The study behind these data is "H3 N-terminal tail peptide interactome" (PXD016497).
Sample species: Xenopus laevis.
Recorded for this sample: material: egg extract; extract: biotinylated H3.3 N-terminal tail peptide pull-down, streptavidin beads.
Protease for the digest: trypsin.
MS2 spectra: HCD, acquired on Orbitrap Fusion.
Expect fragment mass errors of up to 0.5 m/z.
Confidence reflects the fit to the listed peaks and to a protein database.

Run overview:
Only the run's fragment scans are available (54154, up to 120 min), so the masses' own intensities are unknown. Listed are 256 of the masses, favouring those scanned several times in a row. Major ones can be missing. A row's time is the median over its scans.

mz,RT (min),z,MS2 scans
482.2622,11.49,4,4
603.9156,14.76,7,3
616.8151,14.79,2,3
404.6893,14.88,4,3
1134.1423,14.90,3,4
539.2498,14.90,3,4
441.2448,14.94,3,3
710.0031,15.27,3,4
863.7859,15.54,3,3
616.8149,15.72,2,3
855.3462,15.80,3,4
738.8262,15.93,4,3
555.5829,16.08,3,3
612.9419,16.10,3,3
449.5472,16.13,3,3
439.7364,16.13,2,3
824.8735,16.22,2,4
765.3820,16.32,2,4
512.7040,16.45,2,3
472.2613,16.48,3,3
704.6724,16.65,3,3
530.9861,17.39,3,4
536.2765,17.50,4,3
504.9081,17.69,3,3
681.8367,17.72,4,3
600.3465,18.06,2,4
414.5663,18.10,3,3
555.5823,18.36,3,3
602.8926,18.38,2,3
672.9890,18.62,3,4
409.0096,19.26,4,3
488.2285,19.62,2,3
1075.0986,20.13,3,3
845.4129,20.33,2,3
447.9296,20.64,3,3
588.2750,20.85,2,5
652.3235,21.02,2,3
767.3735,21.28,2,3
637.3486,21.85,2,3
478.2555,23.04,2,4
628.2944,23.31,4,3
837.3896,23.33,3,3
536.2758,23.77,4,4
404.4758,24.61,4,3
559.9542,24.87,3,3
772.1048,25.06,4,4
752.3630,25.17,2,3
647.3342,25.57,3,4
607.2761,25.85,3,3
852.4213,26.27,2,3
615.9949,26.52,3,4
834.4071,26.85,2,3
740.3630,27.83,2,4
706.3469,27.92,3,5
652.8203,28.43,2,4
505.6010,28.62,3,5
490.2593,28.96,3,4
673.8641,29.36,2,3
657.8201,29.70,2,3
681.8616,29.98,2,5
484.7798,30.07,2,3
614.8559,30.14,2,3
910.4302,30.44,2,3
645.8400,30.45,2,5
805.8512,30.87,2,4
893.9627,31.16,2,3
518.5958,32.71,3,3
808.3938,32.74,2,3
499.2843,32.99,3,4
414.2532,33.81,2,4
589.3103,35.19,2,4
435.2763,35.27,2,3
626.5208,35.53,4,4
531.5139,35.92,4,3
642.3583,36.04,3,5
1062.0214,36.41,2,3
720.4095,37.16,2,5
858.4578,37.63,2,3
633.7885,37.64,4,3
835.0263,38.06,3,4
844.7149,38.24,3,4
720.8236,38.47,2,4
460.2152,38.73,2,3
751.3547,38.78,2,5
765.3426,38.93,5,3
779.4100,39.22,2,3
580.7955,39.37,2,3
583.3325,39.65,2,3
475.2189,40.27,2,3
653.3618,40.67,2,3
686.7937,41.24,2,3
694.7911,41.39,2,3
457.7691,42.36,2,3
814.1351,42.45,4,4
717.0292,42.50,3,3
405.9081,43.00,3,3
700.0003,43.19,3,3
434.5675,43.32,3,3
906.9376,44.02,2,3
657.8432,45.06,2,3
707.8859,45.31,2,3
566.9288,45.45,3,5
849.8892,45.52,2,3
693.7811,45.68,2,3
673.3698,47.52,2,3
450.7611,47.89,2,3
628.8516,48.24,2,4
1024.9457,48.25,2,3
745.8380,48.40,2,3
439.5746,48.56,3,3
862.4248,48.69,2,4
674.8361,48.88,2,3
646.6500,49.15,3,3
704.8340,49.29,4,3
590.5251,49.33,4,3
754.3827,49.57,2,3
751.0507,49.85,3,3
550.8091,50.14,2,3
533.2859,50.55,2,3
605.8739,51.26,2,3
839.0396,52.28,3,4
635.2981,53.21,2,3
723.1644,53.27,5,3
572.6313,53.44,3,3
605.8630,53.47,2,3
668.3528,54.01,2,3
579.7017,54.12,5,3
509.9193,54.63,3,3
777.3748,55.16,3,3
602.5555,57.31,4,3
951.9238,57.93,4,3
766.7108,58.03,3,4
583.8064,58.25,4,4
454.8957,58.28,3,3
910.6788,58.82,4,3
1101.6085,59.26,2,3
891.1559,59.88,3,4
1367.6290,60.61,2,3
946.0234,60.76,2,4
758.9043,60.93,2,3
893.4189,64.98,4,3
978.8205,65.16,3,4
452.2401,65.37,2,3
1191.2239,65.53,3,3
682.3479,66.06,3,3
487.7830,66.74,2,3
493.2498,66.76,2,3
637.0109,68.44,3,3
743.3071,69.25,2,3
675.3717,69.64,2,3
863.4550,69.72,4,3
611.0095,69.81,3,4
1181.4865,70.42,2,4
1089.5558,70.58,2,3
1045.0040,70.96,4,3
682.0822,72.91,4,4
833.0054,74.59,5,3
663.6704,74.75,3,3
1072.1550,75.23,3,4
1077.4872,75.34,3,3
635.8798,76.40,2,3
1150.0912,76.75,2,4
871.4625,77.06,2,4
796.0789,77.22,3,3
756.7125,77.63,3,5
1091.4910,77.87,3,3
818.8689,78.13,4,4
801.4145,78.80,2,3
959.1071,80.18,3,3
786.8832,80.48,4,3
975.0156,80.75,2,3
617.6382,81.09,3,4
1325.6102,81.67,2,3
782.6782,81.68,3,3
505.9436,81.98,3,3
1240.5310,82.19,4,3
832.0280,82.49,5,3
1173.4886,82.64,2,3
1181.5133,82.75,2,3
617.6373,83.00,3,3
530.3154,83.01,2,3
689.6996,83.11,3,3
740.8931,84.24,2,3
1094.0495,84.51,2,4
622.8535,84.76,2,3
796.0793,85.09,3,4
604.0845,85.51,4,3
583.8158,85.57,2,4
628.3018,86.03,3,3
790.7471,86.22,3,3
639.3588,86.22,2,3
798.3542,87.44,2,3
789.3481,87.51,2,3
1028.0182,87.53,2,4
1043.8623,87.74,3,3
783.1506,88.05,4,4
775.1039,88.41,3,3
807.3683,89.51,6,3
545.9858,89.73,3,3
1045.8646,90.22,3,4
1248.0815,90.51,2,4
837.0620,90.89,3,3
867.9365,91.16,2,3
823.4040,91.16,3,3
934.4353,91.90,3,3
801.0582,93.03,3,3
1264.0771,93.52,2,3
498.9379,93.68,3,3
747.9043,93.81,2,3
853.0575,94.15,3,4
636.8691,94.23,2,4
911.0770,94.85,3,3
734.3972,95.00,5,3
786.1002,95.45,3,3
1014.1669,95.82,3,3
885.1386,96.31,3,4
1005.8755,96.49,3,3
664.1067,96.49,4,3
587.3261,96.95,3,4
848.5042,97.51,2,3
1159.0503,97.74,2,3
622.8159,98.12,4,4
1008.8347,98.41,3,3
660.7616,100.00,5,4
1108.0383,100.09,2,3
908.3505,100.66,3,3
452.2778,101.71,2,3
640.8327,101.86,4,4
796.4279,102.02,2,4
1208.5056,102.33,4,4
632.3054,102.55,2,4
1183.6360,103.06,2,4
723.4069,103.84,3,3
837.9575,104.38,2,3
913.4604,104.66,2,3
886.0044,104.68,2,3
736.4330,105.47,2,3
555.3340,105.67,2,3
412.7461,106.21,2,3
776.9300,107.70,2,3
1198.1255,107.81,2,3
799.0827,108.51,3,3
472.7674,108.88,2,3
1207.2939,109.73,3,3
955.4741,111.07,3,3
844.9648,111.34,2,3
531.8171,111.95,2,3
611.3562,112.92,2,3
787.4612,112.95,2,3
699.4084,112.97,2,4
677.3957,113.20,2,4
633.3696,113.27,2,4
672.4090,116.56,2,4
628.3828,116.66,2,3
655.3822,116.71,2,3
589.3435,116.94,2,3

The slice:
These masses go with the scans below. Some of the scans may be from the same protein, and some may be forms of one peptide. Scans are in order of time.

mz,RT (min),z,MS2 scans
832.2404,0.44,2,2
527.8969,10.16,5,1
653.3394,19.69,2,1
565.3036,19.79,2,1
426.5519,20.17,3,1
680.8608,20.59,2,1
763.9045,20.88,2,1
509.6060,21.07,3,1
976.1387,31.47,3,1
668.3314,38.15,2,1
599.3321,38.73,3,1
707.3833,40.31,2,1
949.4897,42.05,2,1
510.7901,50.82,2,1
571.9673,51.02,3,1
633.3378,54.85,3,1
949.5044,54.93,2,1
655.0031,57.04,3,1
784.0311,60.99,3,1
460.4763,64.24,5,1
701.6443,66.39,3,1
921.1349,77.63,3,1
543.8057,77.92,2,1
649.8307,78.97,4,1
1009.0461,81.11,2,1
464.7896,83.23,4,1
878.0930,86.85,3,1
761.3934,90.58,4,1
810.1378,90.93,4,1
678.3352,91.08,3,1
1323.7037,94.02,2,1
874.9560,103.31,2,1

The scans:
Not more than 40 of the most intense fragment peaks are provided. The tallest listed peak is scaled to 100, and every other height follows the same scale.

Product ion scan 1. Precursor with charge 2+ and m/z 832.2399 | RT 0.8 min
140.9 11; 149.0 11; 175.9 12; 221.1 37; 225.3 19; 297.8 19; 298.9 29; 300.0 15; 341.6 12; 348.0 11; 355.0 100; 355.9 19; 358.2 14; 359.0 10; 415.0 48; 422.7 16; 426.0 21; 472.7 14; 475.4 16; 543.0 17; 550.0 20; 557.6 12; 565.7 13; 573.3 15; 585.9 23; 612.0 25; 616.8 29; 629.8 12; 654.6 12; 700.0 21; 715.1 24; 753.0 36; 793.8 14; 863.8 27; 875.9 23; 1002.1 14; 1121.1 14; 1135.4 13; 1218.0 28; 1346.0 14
Sequence: not identified

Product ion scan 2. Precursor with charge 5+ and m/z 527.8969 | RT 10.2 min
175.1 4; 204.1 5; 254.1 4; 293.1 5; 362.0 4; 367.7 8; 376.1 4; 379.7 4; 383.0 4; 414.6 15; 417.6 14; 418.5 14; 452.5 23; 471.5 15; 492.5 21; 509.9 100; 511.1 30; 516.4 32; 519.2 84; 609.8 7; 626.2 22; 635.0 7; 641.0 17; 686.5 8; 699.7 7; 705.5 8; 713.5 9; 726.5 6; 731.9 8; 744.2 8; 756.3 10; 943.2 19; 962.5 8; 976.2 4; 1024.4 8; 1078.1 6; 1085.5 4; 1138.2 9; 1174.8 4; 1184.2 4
Sequence: no reliable match

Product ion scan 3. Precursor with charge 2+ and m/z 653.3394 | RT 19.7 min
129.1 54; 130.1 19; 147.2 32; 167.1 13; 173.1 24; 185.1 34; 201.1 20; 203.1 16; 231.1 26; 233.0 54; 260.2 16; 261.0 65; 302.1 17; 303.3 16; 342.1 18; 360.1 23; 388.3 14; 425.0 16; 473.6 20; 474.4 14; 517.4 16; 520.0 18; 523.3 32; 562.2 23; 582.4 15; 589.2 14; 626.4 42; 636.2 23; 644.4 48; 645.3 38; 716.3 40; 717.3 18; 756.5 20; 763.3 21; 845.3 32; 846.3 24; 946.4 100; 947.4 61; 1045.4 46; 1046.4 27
Sequence: EMVTEAQEKLK
ID confidence: 99%
Assigned peaks:
- y1, 147.2
- y2, 260.2
- y3, 388.3
- y4, 517.4
- y5, 645.3
- y6, 716.3
- y7, 845.3
- y8, 946.4
- y8^2+, 473.6
- y9, 1045.4
- y9^2+, 523.3
- y10^2+, 589.2
- b2, 261.0
- b3, 360.1
- b9, 1046.4
- b3-H2O, 342.1
- a2, 233.0
- precursor-H2O^2+, 644.4
- y6 13C, 717.3
- y8 13C, 947.4

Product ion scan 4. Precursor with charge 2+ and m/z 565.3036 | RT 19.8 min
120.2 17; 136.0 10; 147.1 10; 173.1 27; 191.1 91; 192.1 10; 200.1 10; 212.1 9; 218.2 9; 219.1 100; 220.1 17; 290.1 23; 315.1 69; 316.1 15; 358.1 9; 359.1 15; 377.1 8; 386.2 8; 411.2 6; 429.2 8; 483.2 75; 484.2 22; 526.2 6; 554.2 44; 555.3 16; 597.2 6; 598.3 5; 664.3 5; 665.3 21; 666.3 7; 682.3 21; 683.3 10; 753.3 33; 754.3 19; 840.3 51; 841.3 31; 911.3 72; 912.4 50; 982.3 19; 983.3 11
Sequence: FAASAQAPAPAK
ID confidence: 99%
Assigned peaks:
- y1, 147.1
- y2, 218.2
- y3, 315.1
- y4, 386.2
- y5, 483.2
- y6, 554.2
- y7, 682.3
- y8, 753.3
- y9, 840.3
- y10, 911.3
- y11, 982.3
- b2, 219.1
- b3, 290.1
- b4, 377.1
- y2-H2O, 200.1
- y7-H2O, 664.3
- y7-NH3, 665.3
- b4-H2O, 359.1
- a2, 191.1
- y5 13C, 484.2
- y6 13C, 555.3
- y7-NH3 13C, 666.3
- y7 13C, 683.3
- y8 13C, 754.3
- y9 13C, 841.3

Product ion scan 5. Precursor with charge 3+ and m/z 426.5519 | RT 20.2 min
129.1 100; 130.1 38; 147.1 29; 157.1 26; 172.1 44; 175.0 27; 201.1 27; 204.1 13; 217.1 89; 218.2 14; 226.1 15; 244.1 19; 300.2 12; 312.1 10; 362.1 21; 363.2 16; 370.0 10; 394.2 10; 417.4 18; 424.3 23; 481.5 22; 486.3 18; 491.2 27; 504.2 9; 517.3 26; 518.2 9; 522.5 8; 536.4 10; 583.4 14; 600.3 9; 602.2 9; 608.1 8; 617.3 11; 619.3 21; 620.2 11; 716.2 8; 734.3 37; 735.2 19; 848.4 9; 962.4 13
Sequence: MIADIDKEGTGK
ID confidence: 99%
Assigned peaks:
- y1, 147.1
- y2, 204.1
- y4, 362.1
- y5, 491.2
- y6, 619.3
- y7, 734.3
- y8^2+, 424.3
- y9, 962.4
- y10^2+, 517.3
- b7^2+, 394.2
- y1-H2O, 129.1
- y6-NH3, 602.2
- a2, 217.1
- y6 13C, 620.2
- y7 13C, 735.2

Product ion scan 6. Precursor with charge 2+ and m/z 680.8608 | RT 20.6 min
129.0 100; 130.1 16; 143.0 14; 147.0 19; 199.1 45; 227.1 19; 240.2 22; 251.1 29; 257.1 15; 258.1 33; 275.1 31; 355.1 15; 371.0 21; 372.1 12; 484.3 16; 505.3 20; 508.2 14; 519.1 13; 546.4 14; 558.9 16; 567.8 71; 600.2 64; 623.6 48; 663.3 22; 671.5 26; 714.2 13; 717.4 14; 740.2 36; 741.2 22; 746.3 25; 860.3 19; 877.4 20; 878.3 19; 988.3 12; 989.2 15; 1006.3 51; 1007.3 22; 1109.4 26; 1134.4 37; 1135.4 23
Sequence: LIKEMVQEDQK
ID confidence: 99%
Assigned peaks:
- y1, 147.0
- y2, 275.1
- y4, 519.1
- y6, 746.3
- y7, 877.4
- y8, 1006.3
- y9, 1134.4
- y9^2+, 567.8
- b2, 227.1
- b3, 355.1
- b4, 484.3
- b6, 714.2
- y1-H2O, 129.0
- y2-H2O, 257.1
- y2-NH3, 258.1
- y7-NH3, 860.3
- y8-H2O, 988.3
- y8-NH3, 989.2
- a2, 199.1
- y8 13C, 1007.3
- y9 13C, 1135.4

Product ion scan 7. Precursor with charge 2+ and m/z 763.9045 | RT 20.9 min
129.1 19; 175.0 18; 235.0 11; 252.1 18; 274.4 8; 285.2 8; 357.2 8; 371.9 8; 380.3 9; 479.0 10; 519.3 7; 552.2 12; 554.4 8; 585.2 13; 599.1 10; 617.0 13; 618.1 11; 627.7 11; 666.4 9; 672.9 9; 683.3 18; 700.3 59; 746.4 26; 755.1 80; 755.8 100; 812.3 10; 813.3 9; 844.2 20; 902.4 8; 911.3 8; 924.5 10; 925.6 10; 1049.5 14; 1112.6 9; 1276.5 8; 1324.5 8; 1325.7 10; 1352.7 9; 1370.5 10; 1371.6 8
Sequence: RVNAIEEVNNNVR
ID confidence: 99%
Assigned peaks:
- y1, 175.0
- y7, 844.2
- y12, 1370.5
- b5, 554.4
- b6, 683.3
- b7, 812.3
- b8, 911.3
- b12, 1352.7
- y5-NH3, 599.1
- b6-NH3, 666.4
- a1, 129.1
- precursor-H2O^2+, 755.1
- precursor-NH3^2+, 755.8
- y12 13C, 1371.6

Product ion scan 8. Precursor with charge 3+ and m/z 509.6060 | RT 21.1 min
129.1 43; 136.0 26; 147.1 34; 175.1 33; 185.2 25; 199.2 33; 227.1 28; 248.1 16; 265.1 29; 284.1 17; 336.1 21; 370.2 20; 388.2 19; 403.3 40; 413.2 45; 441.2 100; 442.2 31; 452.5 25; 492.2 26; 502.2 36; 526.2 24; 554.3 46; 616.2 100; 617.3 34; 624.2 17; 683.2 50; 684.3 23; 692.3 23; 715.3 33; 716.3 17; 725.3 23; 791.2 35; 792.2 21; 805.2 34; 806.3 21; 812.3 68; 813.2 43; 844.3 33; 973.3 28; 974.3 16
The same neutral mass as scan 7, at another charge and at about the same time. The peaks in common include scan 7's b5, b6, b7, y1 and y7.
Sequence: RVNAIEEVNNNVR
ID confidence: 99%
Assigned peaks:
- y1, 175.1
- y3, 388.2
- y4, 502.2
- y5, 616.2
- y6, 715.3
- y7, 844.3
- y8, 973.3
- b3, 370.2
- b4, 441.2
- b5, 554.3
- b6, 683.2
- b7, 812.3
- a1, 129.1
- a5, 526.2
- b4 13C, 442.2
- y5 13C, 617.3
- b6 13C, 684.3
- y6 13C, 716.3
- b7 13C, 813.2
- y8 13C, 974.3

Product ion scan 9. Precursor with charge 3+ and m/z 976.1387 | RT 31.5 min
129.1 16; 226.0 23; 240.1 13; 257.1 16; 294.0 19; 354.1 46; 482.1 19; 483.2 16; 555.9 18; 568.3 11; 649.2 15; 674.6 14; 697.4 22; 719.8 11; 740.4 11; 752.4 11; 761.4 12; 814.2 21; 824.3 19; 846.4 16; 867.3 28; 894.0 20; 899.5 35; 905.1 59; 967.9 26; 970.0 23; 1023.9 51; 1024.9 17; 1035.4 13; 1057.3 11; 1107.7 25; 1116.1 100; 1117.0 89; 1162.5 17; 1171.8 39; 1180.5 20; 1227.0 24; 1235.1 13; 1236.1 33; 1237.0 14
Sequence: (+42.01)-ATPQQQPSPAGQLEKDSTSASENKEQK
ID confidence: 60%
Assigned peaks:
- y19^2+, 1023.9
- y21^2+, 1116.1
- y22^2+, 1180.5
- y25^3+, 905.1
- b5, 568.3
- y1-H2O, 129.1
- y2-H2O, 257.1
- y23-H2O^2+, 1235.1

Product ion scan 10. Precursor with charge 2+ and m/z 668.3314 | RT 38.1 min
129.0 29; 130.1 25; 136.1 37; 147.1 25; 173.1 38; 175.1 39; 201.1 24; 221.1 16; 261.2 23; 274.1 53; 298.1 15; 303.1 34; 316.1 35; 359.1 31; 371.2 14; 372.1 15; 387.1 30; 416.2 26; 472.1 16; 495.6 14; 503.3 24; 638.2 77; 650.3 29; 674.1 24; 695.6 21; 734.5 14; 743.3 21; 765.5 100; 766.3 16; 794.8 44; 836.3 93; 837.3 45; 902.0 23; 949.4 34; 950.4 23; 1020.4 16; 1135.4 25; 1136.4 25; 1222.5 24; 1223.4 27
Sequence: ISDALGENFQNK
ID confidence: 99%
Assigned peaks:
- y1, 147.1
- y2, 261.2
- y5, 650.3
- y7, 836.3
- y8, 949.4
- y9, 1020.4
- y10, 1135.4
- y11, 1222.5
- b2, 201.1
- b3, 316.1
- b4, 387.1
- y1-H2O, 129.0
- y3-H2O, 371.2
- y3-NH3, 372.1
- b3-H2O, 298.1
- a2, 173.1
- a4, 359.1
- a5, 472.1
- y7 13C, 837.3
- y8 13C, 950.4

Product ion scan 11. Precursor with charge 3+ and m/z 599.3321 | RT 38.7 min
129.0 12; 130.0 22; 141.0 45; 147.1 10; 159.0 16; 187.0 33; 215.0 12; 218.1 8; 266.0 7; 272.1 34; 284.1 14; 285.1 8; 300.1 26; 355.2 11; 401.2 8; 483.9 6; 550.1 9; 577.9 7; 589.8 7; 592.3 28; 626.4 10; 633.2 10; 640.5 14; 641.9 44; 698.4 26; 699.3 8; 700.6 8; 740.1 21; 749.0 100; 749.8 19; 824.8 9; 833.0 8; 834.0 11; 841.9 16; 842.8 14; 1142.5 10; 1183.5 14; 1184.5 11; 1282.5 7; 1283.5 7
Sequence: LWTLVSEQTRLNHAK
ID confidence: 99%
Assigned peaks:
- y1, 147.1
- y2, 218.1
- y3, 355.2
- y10, 1183.5
- y10^2+, 592.3
- y11, 1282.5
- y11^2+, 641.9
- y12^2+, 698.4
- y13^2+, 749.0
- y14^2+, 841.9
- b2, 300.1
- b3, 401.2
- y1-H2O, 129.0
- y1-NH3, 130.0
- y13-H2O^2+, 740.1
- y14-H2O^2+, 833.0
- a2, 272.1
- Imm-W, 159.0
- y10 13C, 1184.5

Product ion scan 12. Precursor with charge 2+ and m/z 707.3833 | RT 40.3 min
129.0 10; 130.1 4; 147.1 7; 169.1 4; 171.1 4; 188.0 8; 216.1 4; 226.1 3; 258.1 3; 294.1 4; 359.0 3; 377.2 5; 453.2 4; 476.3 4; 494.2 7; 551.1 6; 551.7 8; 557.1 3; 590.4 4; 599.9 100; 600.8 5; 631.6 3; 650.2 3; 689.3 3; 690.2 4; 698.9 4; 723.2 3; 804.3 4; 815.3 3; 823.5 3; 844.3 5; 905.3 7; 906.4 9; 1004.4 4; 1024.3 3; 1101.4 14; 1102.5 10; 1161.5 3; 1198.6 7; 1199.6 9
Sequence: NTPPVTSLQVTEK
ID confidence: 99%
Assigned peaks:
- y1, 147.1
- y3, 377.2
- y4, 476.3
- y7, 804.3
- y8, 905.3
- y8^2+, 453.2
- y9, 1004.4
- y10, 1101.4
- y11, 1198.6
- y11^2+, 599.9
- b2, 216.1
- y1-H2O, 129.0
- y2-H2O, 258.1
- a2, 188.0
- y10 13C, 1102.5

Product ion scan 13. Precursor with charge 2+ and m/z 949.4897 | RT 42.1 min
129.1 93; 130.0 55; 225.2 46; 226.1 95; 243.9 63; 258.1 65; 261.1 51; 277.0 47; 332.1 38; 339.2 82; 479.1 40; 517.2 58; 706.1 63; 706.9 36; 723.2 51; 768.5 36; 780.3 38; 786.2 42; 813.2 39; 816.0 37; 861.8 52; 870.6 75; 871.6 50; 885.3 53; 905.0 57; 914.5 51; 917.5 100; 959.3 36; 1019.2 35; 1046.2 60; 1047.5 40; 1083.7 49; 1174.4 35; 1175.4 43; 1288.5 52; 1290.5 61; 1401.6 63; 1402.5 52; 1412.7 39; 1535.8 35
Sequence: SAPQILNQSSLNQNAANK
ID confidence: 99%
Assigned peaks:
- y2, 261.1
- y3, 332.1
- y5, 517.2
- y9, 959.3
- y11, 1174.4
- y12, 1288.5
- y13, 1401.6
- y16^2+, 870.6
- y1-H2O, 129.1
- b5-H2O, 479.1
- y13 13C, 1402.5

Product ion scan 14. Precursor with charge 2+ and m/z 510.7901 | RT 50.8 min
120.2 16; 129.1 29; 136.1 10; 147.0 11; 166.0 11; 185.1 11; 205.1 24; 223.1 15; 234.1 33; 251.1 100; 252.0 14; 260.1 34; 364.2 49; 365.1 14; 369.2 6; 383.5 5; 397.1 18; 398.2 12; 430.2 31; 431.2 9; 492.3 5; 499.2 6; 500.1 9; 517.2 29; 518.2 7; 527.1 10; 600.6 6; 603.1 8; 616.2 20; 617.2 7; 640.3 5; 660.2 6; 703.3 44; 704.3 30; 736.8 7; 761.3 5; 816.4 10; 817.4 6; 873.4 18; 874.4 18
Sequence: FGLSVSPVSK
ID confidence: 99%
Assigned peaks:
- y1, 147.0
- y2, 234.1
- y4, 430.2
- y5, 517.2
- y6, 616.2
- y7, 703.3
- y8, 816.4
- y9, 873.4
- b2, 205.1
- b9, 874.4
- y1-H2O, 129.1
- y5-H2O, 499.2
- y5-NH3, 500.1
- a7, 660.2
- y4 13C, 431.2
- y5 13C, 518.2
- y6 13C, 617.2
- y8 13C, 817.4

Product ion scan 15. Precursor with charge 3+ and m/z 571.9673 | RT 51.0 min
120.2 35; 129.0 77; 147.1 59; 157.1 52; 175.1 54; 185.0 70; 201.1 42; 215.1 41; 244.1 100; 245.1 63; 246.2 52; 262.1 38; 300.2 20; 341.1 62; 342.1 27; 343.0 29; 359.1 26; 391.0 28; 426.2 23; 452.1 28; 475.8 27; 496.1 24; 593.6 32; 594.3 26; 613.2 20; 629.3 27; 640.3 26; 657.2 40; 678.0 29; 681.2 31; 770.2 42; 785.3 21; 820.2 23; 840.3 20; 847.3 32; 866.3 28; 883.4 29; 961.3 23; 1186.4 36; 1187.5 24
Sequence: not identified

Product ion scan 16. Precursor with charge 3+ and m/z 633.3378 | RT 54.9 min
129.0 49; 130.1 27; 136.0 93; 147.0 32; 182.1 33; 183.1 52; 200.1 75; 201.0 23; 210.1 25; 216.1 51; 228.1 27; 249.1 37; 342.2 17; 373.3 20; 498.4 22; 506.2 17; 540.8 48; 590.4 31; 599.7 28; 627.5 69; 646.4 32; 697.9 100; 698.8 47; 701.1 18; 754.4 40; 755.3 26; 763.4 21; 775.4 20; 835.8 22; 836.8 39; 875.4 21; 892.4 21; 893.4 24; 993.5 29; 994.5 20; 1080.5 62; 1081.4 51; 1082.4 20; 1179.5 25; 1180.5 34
Sequence: QVYISQVSTEKEFLAR
ID confidence: 99%
Assigned peaks:
- y4, 506.2
- y6, 763.4
- y7, 892.4
- y8, 993.5
- y9, 1080.5
- y9^2+, 540.8
- y10, 1179.5
- y10^2+, 590.4
- y12^2+, 697.9
- y13^2+, 754.4
- y14^2+, 835.8
- b2, 228.1
- y3-NH3, 342.2
- y7-NH3, 875.4
- b2-H2O, 210.1
- a2, 200.1
- precursor-H2O^3+, 627.5
- Imm-Y, 136.0
- y8 13C, 994.5
- y9 13C, 1081.4

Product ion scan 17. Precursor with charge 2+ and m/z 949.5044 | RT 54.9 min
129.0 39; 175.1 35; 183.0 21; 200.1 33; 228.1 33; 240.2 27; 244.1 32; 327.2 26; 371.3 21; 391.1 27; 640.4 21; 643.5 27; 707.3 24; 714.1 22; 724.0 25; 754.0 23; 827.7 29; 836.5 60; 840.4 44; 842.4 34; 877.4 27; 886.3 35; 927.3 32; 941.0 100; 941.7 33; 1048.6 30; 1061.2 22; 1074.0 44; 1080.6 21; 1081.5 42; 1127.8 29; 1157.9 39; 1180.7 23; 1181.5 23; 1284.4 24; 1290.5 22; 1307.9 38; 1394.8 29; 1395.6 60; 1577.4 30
Sequence: QVYISQVSTEKEFLAR
ID confidence: 90%
Assigned peaks:
- y1, 175.1
- y9, 1080.6
- y11, 1307.9
- y12, 1394.8
- b2, 228.1
- b3, 391.1
- a2, 200.1

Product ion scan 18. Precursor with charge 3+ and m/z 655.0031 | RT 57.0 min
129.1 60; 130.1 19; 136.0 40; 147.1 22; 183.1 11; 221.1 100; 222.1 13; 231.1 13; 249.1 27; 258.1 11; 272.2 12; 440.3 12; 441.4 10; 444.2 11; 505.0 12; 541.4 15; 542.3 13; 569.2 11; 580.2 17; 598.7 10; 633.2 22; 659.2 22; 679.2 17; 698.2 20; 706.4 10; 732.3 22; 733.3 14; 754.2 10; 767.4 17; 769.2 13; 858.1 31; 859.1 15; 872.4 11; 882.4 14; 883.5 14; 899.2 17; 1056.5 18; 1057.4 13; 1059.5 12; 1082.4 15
Sequence: TFTEGQKDPNIVQNLMK
ID confidence: 90%
Assigned peaks:
- y1, 147.1
- y5, 633.2
- y6, 732.3
- y9, 1056.5
- y15^2+, 858.1
- b2, 249.1
- y1-H2O, 129.1
- b2-H2O, 231.1
- a2, 221.1
- y9 13C, 1057.4

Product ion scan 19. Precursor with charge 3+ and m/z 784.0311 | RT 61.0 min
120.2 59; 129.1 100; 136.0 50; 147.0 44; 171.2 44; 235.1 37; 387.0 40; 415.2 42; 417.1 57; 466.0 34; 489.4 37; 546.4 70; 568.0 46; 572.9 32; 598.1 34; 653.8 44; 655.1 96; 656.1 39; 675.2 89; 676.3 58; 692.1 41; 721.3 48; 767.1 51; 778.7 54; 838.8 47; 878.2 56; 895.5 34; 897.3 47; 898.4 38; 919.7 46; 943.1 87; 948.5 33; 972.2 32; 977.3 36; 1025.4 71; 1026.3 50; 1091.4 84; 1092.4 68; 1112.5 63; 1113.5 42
Sequence: FQRENPGFDFSGAEISGNYSK
ID confidence: 99%
Assigned peaks:
- y1, 147.0
- y5, 568.0
- y6, 655.1
- y8, 897.3
- y10, 1025.4
- y11, 1112.5
- y16^2+, 838.8
- y17^2+, 895.5
- b5, 675.2
- b7^2+, 415.2
- b9, 1091.4
- b9^2+, 546.4
- b18^2+, 977.3
- Imm-Y, 136.0
- y6 13C, 656.1
- y10 13C, 1026.3
- b9 13C, 1092.4
- y11 13C, 1113.5

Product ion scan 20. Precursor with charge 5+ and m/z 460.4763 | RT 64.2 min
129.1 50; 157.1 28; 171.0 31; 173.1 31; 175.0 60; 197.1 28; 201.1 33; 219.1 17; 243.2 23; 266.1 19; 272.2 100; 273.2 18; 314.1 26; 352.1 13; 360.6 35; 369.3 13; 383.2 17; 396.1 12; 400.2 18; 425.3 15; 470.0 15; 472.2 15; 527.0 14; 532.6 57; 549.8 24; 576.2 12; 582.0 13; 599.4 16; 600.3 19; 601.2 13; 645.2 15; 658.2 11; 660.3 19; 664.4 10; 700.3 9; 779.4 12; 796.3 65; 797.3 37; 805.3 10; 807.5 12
Sequence: IAELLEEVKLVHKPVSLQPR
ID confidence: 90%
Assigned peaks:
- y1, 175.0
- y2, 272.2
- y3, 400.2
- y5, 600.3
- y7, 796.3
- y11^3+, 425.3
- b3, 314.1
- y3-NH3, 383.2
- y7-NH3, 779.4
- a2 or y1-H2O, 157.1
- y7 13C, 797.3

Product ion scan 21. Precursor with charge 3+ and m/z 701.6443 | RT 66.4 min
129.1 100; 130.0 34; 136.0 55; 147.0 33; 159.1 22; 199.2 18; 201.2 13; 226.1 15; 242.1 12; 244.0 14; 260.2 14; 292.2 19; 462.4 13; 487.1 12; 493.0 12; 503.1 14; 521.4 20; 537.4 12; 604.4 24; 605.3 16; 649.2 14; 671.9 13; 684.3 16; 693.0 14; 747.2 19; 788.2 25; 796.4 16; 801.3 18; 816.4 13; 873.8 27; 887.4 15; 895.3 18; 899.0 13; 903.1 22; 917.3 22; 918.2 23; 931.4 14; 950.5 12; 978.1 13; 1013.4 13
Sequence: GGDKYQMDYKEFESFMK
ID confidence: 95%
Assigned peaks:
- y1, 147.0
- y6, 788.2
- y7, 917.3
- y13^2+, 873.8
- b6, 649.2
- b8, 895.3
- b13^2+, 796.4
- y1-H2O, 129.1
- b5-H2O, 503.1
- Imm-Y, 136.0

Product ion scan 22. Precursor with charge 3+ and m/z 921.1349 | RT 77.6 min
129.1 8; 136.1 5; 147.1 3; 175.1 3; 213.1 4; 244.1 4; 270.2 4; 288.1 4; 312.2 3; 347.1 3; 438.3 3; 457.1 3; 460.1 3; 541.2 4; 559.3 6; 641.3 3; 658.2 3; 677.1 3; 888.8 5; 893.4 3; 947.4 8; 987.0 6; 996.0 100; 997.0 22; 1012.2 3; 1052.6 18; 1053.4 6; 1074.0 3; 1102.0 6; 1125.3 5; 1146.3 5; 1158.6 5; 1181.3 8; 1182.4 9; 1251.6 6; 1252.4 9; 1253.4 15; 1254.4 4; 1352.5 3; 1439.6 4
Sequence: VSQMLVLPPFQGEGHGAQLMETVHR
ID confidence: 90%
Assigned peaks:
- y1, 175.1
- y2, 312.2
- y20^2+, 1102.0
- y21^2+, 1158.6
- b5, 559.3
- b6, 658.2

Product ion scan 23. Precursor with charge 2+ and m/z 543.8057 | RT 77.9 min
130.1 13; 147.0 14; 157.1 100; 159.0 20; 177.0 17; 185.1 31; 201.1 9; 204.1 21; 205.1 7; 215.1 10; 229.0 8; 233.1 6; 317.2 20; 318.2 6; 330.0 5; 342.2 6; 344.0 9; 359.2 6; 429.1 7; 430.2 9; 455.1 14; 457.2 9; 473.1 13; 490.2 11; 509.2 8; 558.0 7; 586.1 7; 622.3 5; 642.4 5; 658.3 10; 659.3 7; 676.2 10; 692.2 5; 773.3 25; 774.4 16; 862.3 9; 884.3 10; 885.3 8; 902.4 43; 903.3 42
Sequence: ALEDLDLLGK
ID confidence: 70%
Other possibilities: ALEDLDILGK (30%)
The I/L forms fit the peaks equally well.
Assigned peaks, assuming the first:
- y1, 147.0
- y2, 204.1
- y3, 317.2
- y4, 430.2
- y6, 658.3
- y7, 773.3
- y8, 902.4
- b2, 185.1
- b4, 429.1
- a2, 157.1
- y7 13C, 774.4

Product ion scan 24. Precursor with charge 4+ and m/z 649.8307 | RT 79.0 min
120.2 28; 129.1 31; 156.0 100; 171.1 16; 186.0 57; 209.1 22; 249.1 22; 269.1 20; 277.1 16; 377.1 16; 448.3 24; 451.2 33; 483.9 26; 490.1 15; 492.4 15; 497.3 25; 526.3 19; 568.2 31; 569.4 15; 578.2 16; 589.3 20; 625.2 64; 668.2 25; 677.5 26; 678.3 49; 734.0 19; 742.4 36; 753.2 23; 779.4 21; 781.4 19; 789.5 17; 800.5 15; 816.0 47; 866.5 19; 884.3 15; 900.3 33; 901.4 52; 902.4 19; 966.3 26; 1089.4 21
Sequence: NVKGPDGLNAFESTDNQAIKDLLH
ID confidence: 99%
Assigned peaks:
- y1, 156.0
- y2, 269.1
- y4, 497.3
- y5, 625.2
- y9^2+, 526.3
- y12^2+, 678.3
- y13^2+, 742.4
- y14^2+, 816.0
- y15^3+, 568.2
- b7, 668.2
- b8, 781.4
- b9^2+, 448.3
- b10, 966.3
- b10^2+, 483.9
- a2, 186.0
- y4^2+ or b5^2+, 249.1
- Imm-F, 120.2

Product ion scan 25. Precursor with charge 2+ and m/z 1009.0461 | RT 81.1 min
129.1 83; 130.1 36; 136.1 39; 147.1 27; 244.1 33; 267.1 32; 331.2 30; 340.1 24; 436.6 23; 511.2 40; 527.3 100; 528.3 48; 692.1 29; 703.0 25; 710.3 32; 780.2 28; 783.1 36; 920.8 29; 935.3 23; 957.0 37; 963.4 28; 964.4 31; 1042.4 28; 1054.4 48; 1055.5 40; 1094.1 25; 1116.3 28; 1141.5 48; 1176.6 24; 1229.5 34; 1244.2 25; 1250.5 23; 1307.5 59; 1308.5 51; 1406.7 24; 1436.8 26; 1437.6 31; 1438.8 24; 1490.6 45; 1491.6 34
Sequence: (-17.03)-QVEIKEGPVPVSEDPVAIK
ID confidence: 99%
Assigned peaks:
- y1, 147.1
- y3, 331.2
- y5, 527.3
- y10, 1054.4
- y12, 1250.5
- y13, 1307.5
- y14, 1436.8
- y15^2+, 783.1
- b3, 340.1
- b6, 710.3
- b9, 963.4
- b14, 1490.6
- y1-H2O, 129.1
- b6-H2O, 692.1
- b10-H2O, 1042.4
- b11-H2O, 1141.5
- y10 13C, 1055.5
- y13 13C, 1308.5
- b14 13C, 1491.6

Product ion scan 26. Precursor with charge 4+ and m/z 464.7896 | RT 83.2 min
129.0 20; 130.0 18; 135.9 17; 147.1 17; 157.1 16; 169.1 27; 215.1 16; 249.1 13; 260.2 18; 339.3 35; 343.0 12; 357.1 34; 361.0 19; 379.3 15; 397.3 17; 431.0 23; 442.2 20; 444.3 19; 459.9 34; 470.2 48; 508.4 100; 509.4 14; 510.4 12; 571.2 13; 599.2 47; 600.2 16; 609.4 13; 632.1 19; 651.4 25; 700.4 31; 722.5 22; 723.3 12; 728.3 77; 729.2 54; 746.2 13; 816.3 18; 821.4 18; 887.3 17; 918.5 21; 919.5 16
Sequence: RVTLEELPPVLVLHLK
ID confidence: 99%
Assigned peaks:
- y1, 147.1
- y2, 260.2
- y3, 397.3
- y5, 609.4
- y6, 722.5
- y7, 821.4
- y8, 918.5
- y8^2+, 459.9
- y9^2+, 508.4
- y9^3+, 339.3
- b3, 357.1
- b4, 470.2
- b5, 599.2
- b6, 728.3
- a4, 442.2
- a1 or y1-H2O, 129.0
- b5 13C, 600.2
- y6 13C, 723.3
- y8 13C, 919.5

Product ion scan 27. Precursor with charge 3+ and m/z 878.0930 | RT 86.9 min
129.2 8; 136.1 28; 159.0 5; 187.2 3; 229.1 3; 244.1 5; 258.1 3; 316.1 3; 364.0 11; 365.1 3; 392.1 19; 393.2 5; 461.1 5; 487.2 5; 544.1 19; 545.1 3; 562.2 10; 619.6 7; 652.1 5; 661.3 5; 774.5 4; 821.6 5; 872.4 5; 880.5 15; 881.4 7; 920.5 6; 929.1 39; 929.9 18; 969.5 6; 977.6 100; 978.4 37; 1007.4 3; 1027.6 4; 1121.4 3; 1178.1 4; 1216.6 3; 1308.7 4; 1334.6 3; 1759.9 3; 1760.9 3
Sequence: (+42.01)-ADYSTVPPPNSGAGVNDAFKDALQR
ID confidence: 90%
Assigned peaks:
- y4, 487.2
- y4^2+, 244.1
- y17, 1759.9
- y17^2+, 880.5
- y18^2+, 929.1
- y19^2+, 977.6
- y19^3+, 652.1
- y22^2+, 1121.4
- b2, 229.1
- b3, 392.1
- b4-H2O, 461.1
- b5-H2O, 562.2
- b6-H2O, 661.3
- a3, 364.0
- Imm-Y, 136.1
- b3 13C, 393.2
- y17 13C, 1760.9

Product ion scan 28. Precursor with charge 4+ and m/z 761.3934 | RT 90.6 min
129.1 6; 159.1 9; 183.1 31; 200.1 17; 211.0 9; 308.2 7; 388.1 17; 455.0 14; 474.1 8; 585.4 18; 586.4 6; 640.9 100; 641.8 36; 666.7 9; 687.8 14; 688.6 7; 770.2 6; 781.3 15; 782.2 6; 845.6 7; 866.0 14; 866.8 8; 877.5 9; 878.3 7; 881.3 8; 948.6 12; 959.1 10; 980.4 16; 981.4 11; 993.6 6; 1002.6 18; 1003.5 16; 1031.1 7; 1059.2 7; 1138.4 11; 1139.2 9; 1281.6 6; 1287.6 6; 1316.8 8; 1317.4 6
Sequence: AQPIEDISAISWNQQVQHILSSAHPSGK at M+1
ID confidence: 90%
Assigned peaks:
- y4, 388.1
- y8, 770.2
- y16^2+, 866.0
- y17^2+, 959.1
- y18^2+, 1002.6
- y19^2+, 1059.2
- y21^2+, 1138.4
- y24^2+, 1316.8
- y24^3+, 878.3
- b2, 200.1
- y1-H2O, 129.1
- y18-H2O^2+, 993.6
- b2-NH3, 183.1
- Imm-W, 159.1

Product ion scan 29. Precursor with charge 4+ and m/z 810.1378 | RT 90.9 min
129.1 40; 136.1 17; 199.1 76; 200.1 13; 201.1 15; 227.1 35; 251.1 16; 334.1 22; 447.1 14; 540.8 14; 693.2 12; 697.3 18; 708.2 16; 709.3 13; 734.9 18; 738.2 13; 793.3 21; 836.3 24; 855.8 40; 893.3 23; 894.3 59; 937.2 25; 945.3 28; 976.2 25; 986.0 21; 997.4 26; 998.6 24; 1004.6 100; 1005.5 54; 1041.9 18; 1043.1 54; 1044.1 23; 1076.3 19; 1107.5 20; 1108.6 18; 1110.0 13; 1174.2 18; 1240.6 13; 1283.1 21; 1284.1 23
Sequence: LLSDMLSTYKDGQTSEGSEDLMKELYQR
ID confidence: 90%
Assigned peaks:
- y5, 708.2
- y6, 836.3
- y8^2+, 540.8
- y12^2+, 734.9
- y15^2+, 893.3
- y17^2+, 986.0
- y18^2+, 1043.1
- y19^2+, 1107.5
- y20^3+, 793.3
- y22^2+, 1283.1
- y22^3+, 855.8
- y24^3+, 937.2
- y26^3+, 1004.6
- b2, 227.1
- a2, 199.1
- Imm-Y, 136.1

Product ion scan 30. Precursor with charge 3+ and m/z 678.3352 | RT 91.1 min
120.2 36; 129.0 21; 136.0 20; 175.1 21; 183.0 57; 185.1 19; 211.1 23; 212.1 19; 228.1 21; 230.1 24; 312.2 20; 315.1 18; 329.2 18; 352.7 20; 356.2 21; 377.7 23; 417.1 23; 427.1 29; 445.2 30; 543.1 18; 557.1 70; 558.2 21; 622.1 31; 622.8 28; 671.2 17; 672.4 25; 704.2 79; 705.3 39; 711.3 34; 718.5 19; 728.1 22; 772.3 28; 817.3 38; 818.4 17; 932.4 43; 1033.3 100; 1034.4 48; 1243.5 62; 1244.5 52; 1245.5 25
Sequence: QADFVQTPITDIFGGHMR
ID confidence: 99%
Assigned peaks:
- y1, 175.1
- y5, 557.1
- y6, 704.2
- y6^2+, 352.7
- y7, 817.3
- y8, 932.4
- y9, 1033.3
- y11, 1243.5
- y11^2+, 622.1
- b3, 315.1
- b2-NH3, 183.0
- b5-H2O, 543.1
- b6-H2O, 671.2
- b7-H2O, 772.3
- y5 13C, 558.2
- y6 13C, 705.3
- y7 13C, 818.4
- y9 13C, 1034.4
- y11 13C, 1244.5

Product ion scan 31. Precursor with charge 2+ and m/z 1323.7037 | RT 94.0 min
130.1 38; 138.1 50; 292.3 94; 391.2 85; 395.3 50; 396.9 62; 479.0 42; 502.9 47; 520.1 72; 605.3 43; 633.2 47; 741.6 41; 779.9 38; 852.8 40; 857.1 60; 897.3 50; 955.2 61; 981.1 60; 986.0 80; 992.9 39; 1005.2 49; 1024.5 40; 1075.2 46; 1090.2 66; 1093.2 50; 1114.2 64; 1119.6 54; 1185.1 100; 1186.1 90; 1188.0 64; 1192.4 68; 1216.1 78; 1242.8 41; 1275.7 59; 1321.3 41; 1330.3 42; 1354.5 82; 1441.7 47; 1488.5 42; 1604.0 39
Sequence: PGHVELPTAEELSVQELNVSSAVLK
ID confidence: 60%
Assigned peaks:
- b3, 292.3
- b4, 391.2
- b5, 520.1
- b6, 633.2
- b14-H2O, 1441.7

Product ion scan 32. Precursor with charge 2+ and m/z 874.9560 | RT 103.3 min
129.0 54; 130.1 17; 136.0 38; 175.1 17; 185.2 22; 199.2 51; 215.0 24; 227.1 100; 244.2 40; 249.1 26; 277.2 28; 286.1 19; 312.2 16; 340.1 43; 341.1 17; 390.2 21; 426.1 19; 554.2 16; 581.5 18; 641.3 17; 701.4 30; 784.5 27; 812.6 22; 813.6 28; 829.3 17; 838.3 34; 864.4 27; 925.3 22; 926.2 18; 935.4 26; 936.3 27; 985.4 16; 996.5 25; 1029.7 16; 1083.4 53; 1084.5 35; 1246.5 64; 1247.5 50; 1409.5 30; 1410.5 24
Sequence: ILLYYSAGNLSTMFR
ID confidence: 99%
Assigned peaks:
- y1, 175.1
- y4, 554.2
- y5, 641.3
- y8, 925.3
- y9, 996.5
- y10, 1083.4
- y11, 1246.5
- y12, 1409.5
- b2, 227.1
- b3, 340.1
- a2, 199.2
- a3, 312.2
- Imm-Y, 136.0
- y10 13C, 1084.5
- y11 13C, 1247.5
- y12 13C, 1410.5

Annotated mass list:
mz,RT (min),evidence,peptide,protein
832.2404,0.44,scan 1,unassigned,-
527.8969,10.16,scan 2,unassigned,-
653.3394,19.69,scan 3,EMVTEAQEKLK,hat1.L
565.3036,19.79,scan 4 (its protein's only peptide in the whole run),FAASAQAPAPAK,rpl29.L (rests on one peptide)
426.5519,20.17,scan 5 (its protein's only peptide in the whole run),MIADIDKEGTGK,cetn2.L (rests on one peptide)
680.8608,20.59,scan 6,LIKEMVQEDQK,gga1.L
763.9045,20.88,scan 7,RVNAIEEVNNNVR,gga1.L
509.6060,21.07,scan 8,RVNAIEEVNNNVR,gga1.L
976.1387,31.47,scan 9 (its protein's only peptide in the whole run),(+42.01)-ATPQQQPSPAGQLEKDSTSASENKEQK (uncertain),"casp6.L, if the peptide is right (rests on one peptide)"
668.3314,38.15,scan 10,ISDALGENFQNK,sec31b.L
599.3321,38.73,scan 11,LWTLVSEQTRLNHAK,rpl27a
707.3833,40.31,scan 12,NTPPVTSLQVTEK,usp10-a
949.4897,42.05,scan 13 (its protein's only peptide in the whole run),SAPQILNQSSLNQNAANK,Protein phosphatase 1 regulatory subunit (A0A974HKT6) (rests on one peptide)
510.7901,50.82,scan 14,FGLSVSPVSK,sarnp.L
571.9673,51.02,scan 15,unassigned,-
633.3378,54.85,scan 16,QVYISQVSTEKEFLAR,sec31b.L
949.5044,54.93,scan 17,QVYISQVSTEKEFLAR,sec31b.L
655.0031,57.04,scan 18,TFTEGQKDPNIVQNLMK,s100a11.L
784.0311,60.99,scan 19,FQRENPGFDFSGAEISGNYSK,nudcd2.L
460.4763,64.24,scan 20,IAELLEEVKLVHKPVSLQPR,usp10-a
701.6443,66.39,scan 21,GGDKYQMDYKEFESFMK,s100a11.L
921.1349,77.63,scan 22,VSQMLVLPPFQGEGHGAQLMETVHR,hat1.L
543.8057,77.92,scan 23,ALEDLDLLGK (I or L uncertain),gga1.L
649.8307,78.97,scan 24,NVKGPDGLNAFESTDNQAIKDLLH,mtpn
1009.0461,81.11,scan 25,(-17.03)-QVEIKEGPVPVSEDPVAIK,usp10-a
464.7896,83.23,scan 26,RVTLEELPPVLVLHLK,usp10-a (or a close relative)
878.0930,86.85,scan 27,(+42.01)-ADYSTVPPPNSGAGVNDAFKDALQR,fubp1.L
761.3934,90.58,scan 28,AQPIEDISAISWNQQVQHILSSAHPSGK at M+1,sec31b.L
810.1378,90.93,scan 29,LLSDMLSTYKDGQTSEGSEDLMKELYQR,a variant or close relative of gga1.L
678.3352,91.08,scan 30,QADFVQTPITDIFGGHMR,usp10-a (or a close relative)
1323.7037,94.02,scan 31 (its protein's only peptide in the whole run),PGHVELPTAEELSVQELNVSSAVLK (uncertain),"ndufa8.L, if the peptide is right (rests on one peptide)"
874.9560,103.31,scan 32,ILLYYSAGNLSTMFR,hat1.L

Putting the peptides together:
- Scans 3, 22 and 32: 3 peptides of Histone acetyltransferase type B catalytic subunit (hat1.L, Q641D5). These scans cover residues 57-71, 221-245 and 295-305 of its 402 residues.
- Scans 6, 7, 8, 23 and 29: 4 peptides of ADP-ribosylation factor-binding protein GGA1 (gga1.L, A0A1L8GNW8) or of its close relatives.
- Scans 10, 16, 17 and 28: 3 peptides of Protein transport protein Sec31A (sec31b.L, A0A8J1L4K5). These scans cover residues 164-191, 424-439 and 502-513 of its 1201 residues.
- Scans 12, 20, 25, 26 and 30: 5 peptides of Ubiquitin carboxyl-terminal hydrolase 10-A (usp10-a, Q2NL57). These scans cover residues 357-408, 587-604 and 665-680 of its 791 residues. 2 of the peptides could also come from a close relative.
- Scans 18 and 21: 2 peptides of Calcium-binding protein p26olf (s100a11.L, Q6I803). These scans cover residues 138-154 and 159-175 of its 218 residues.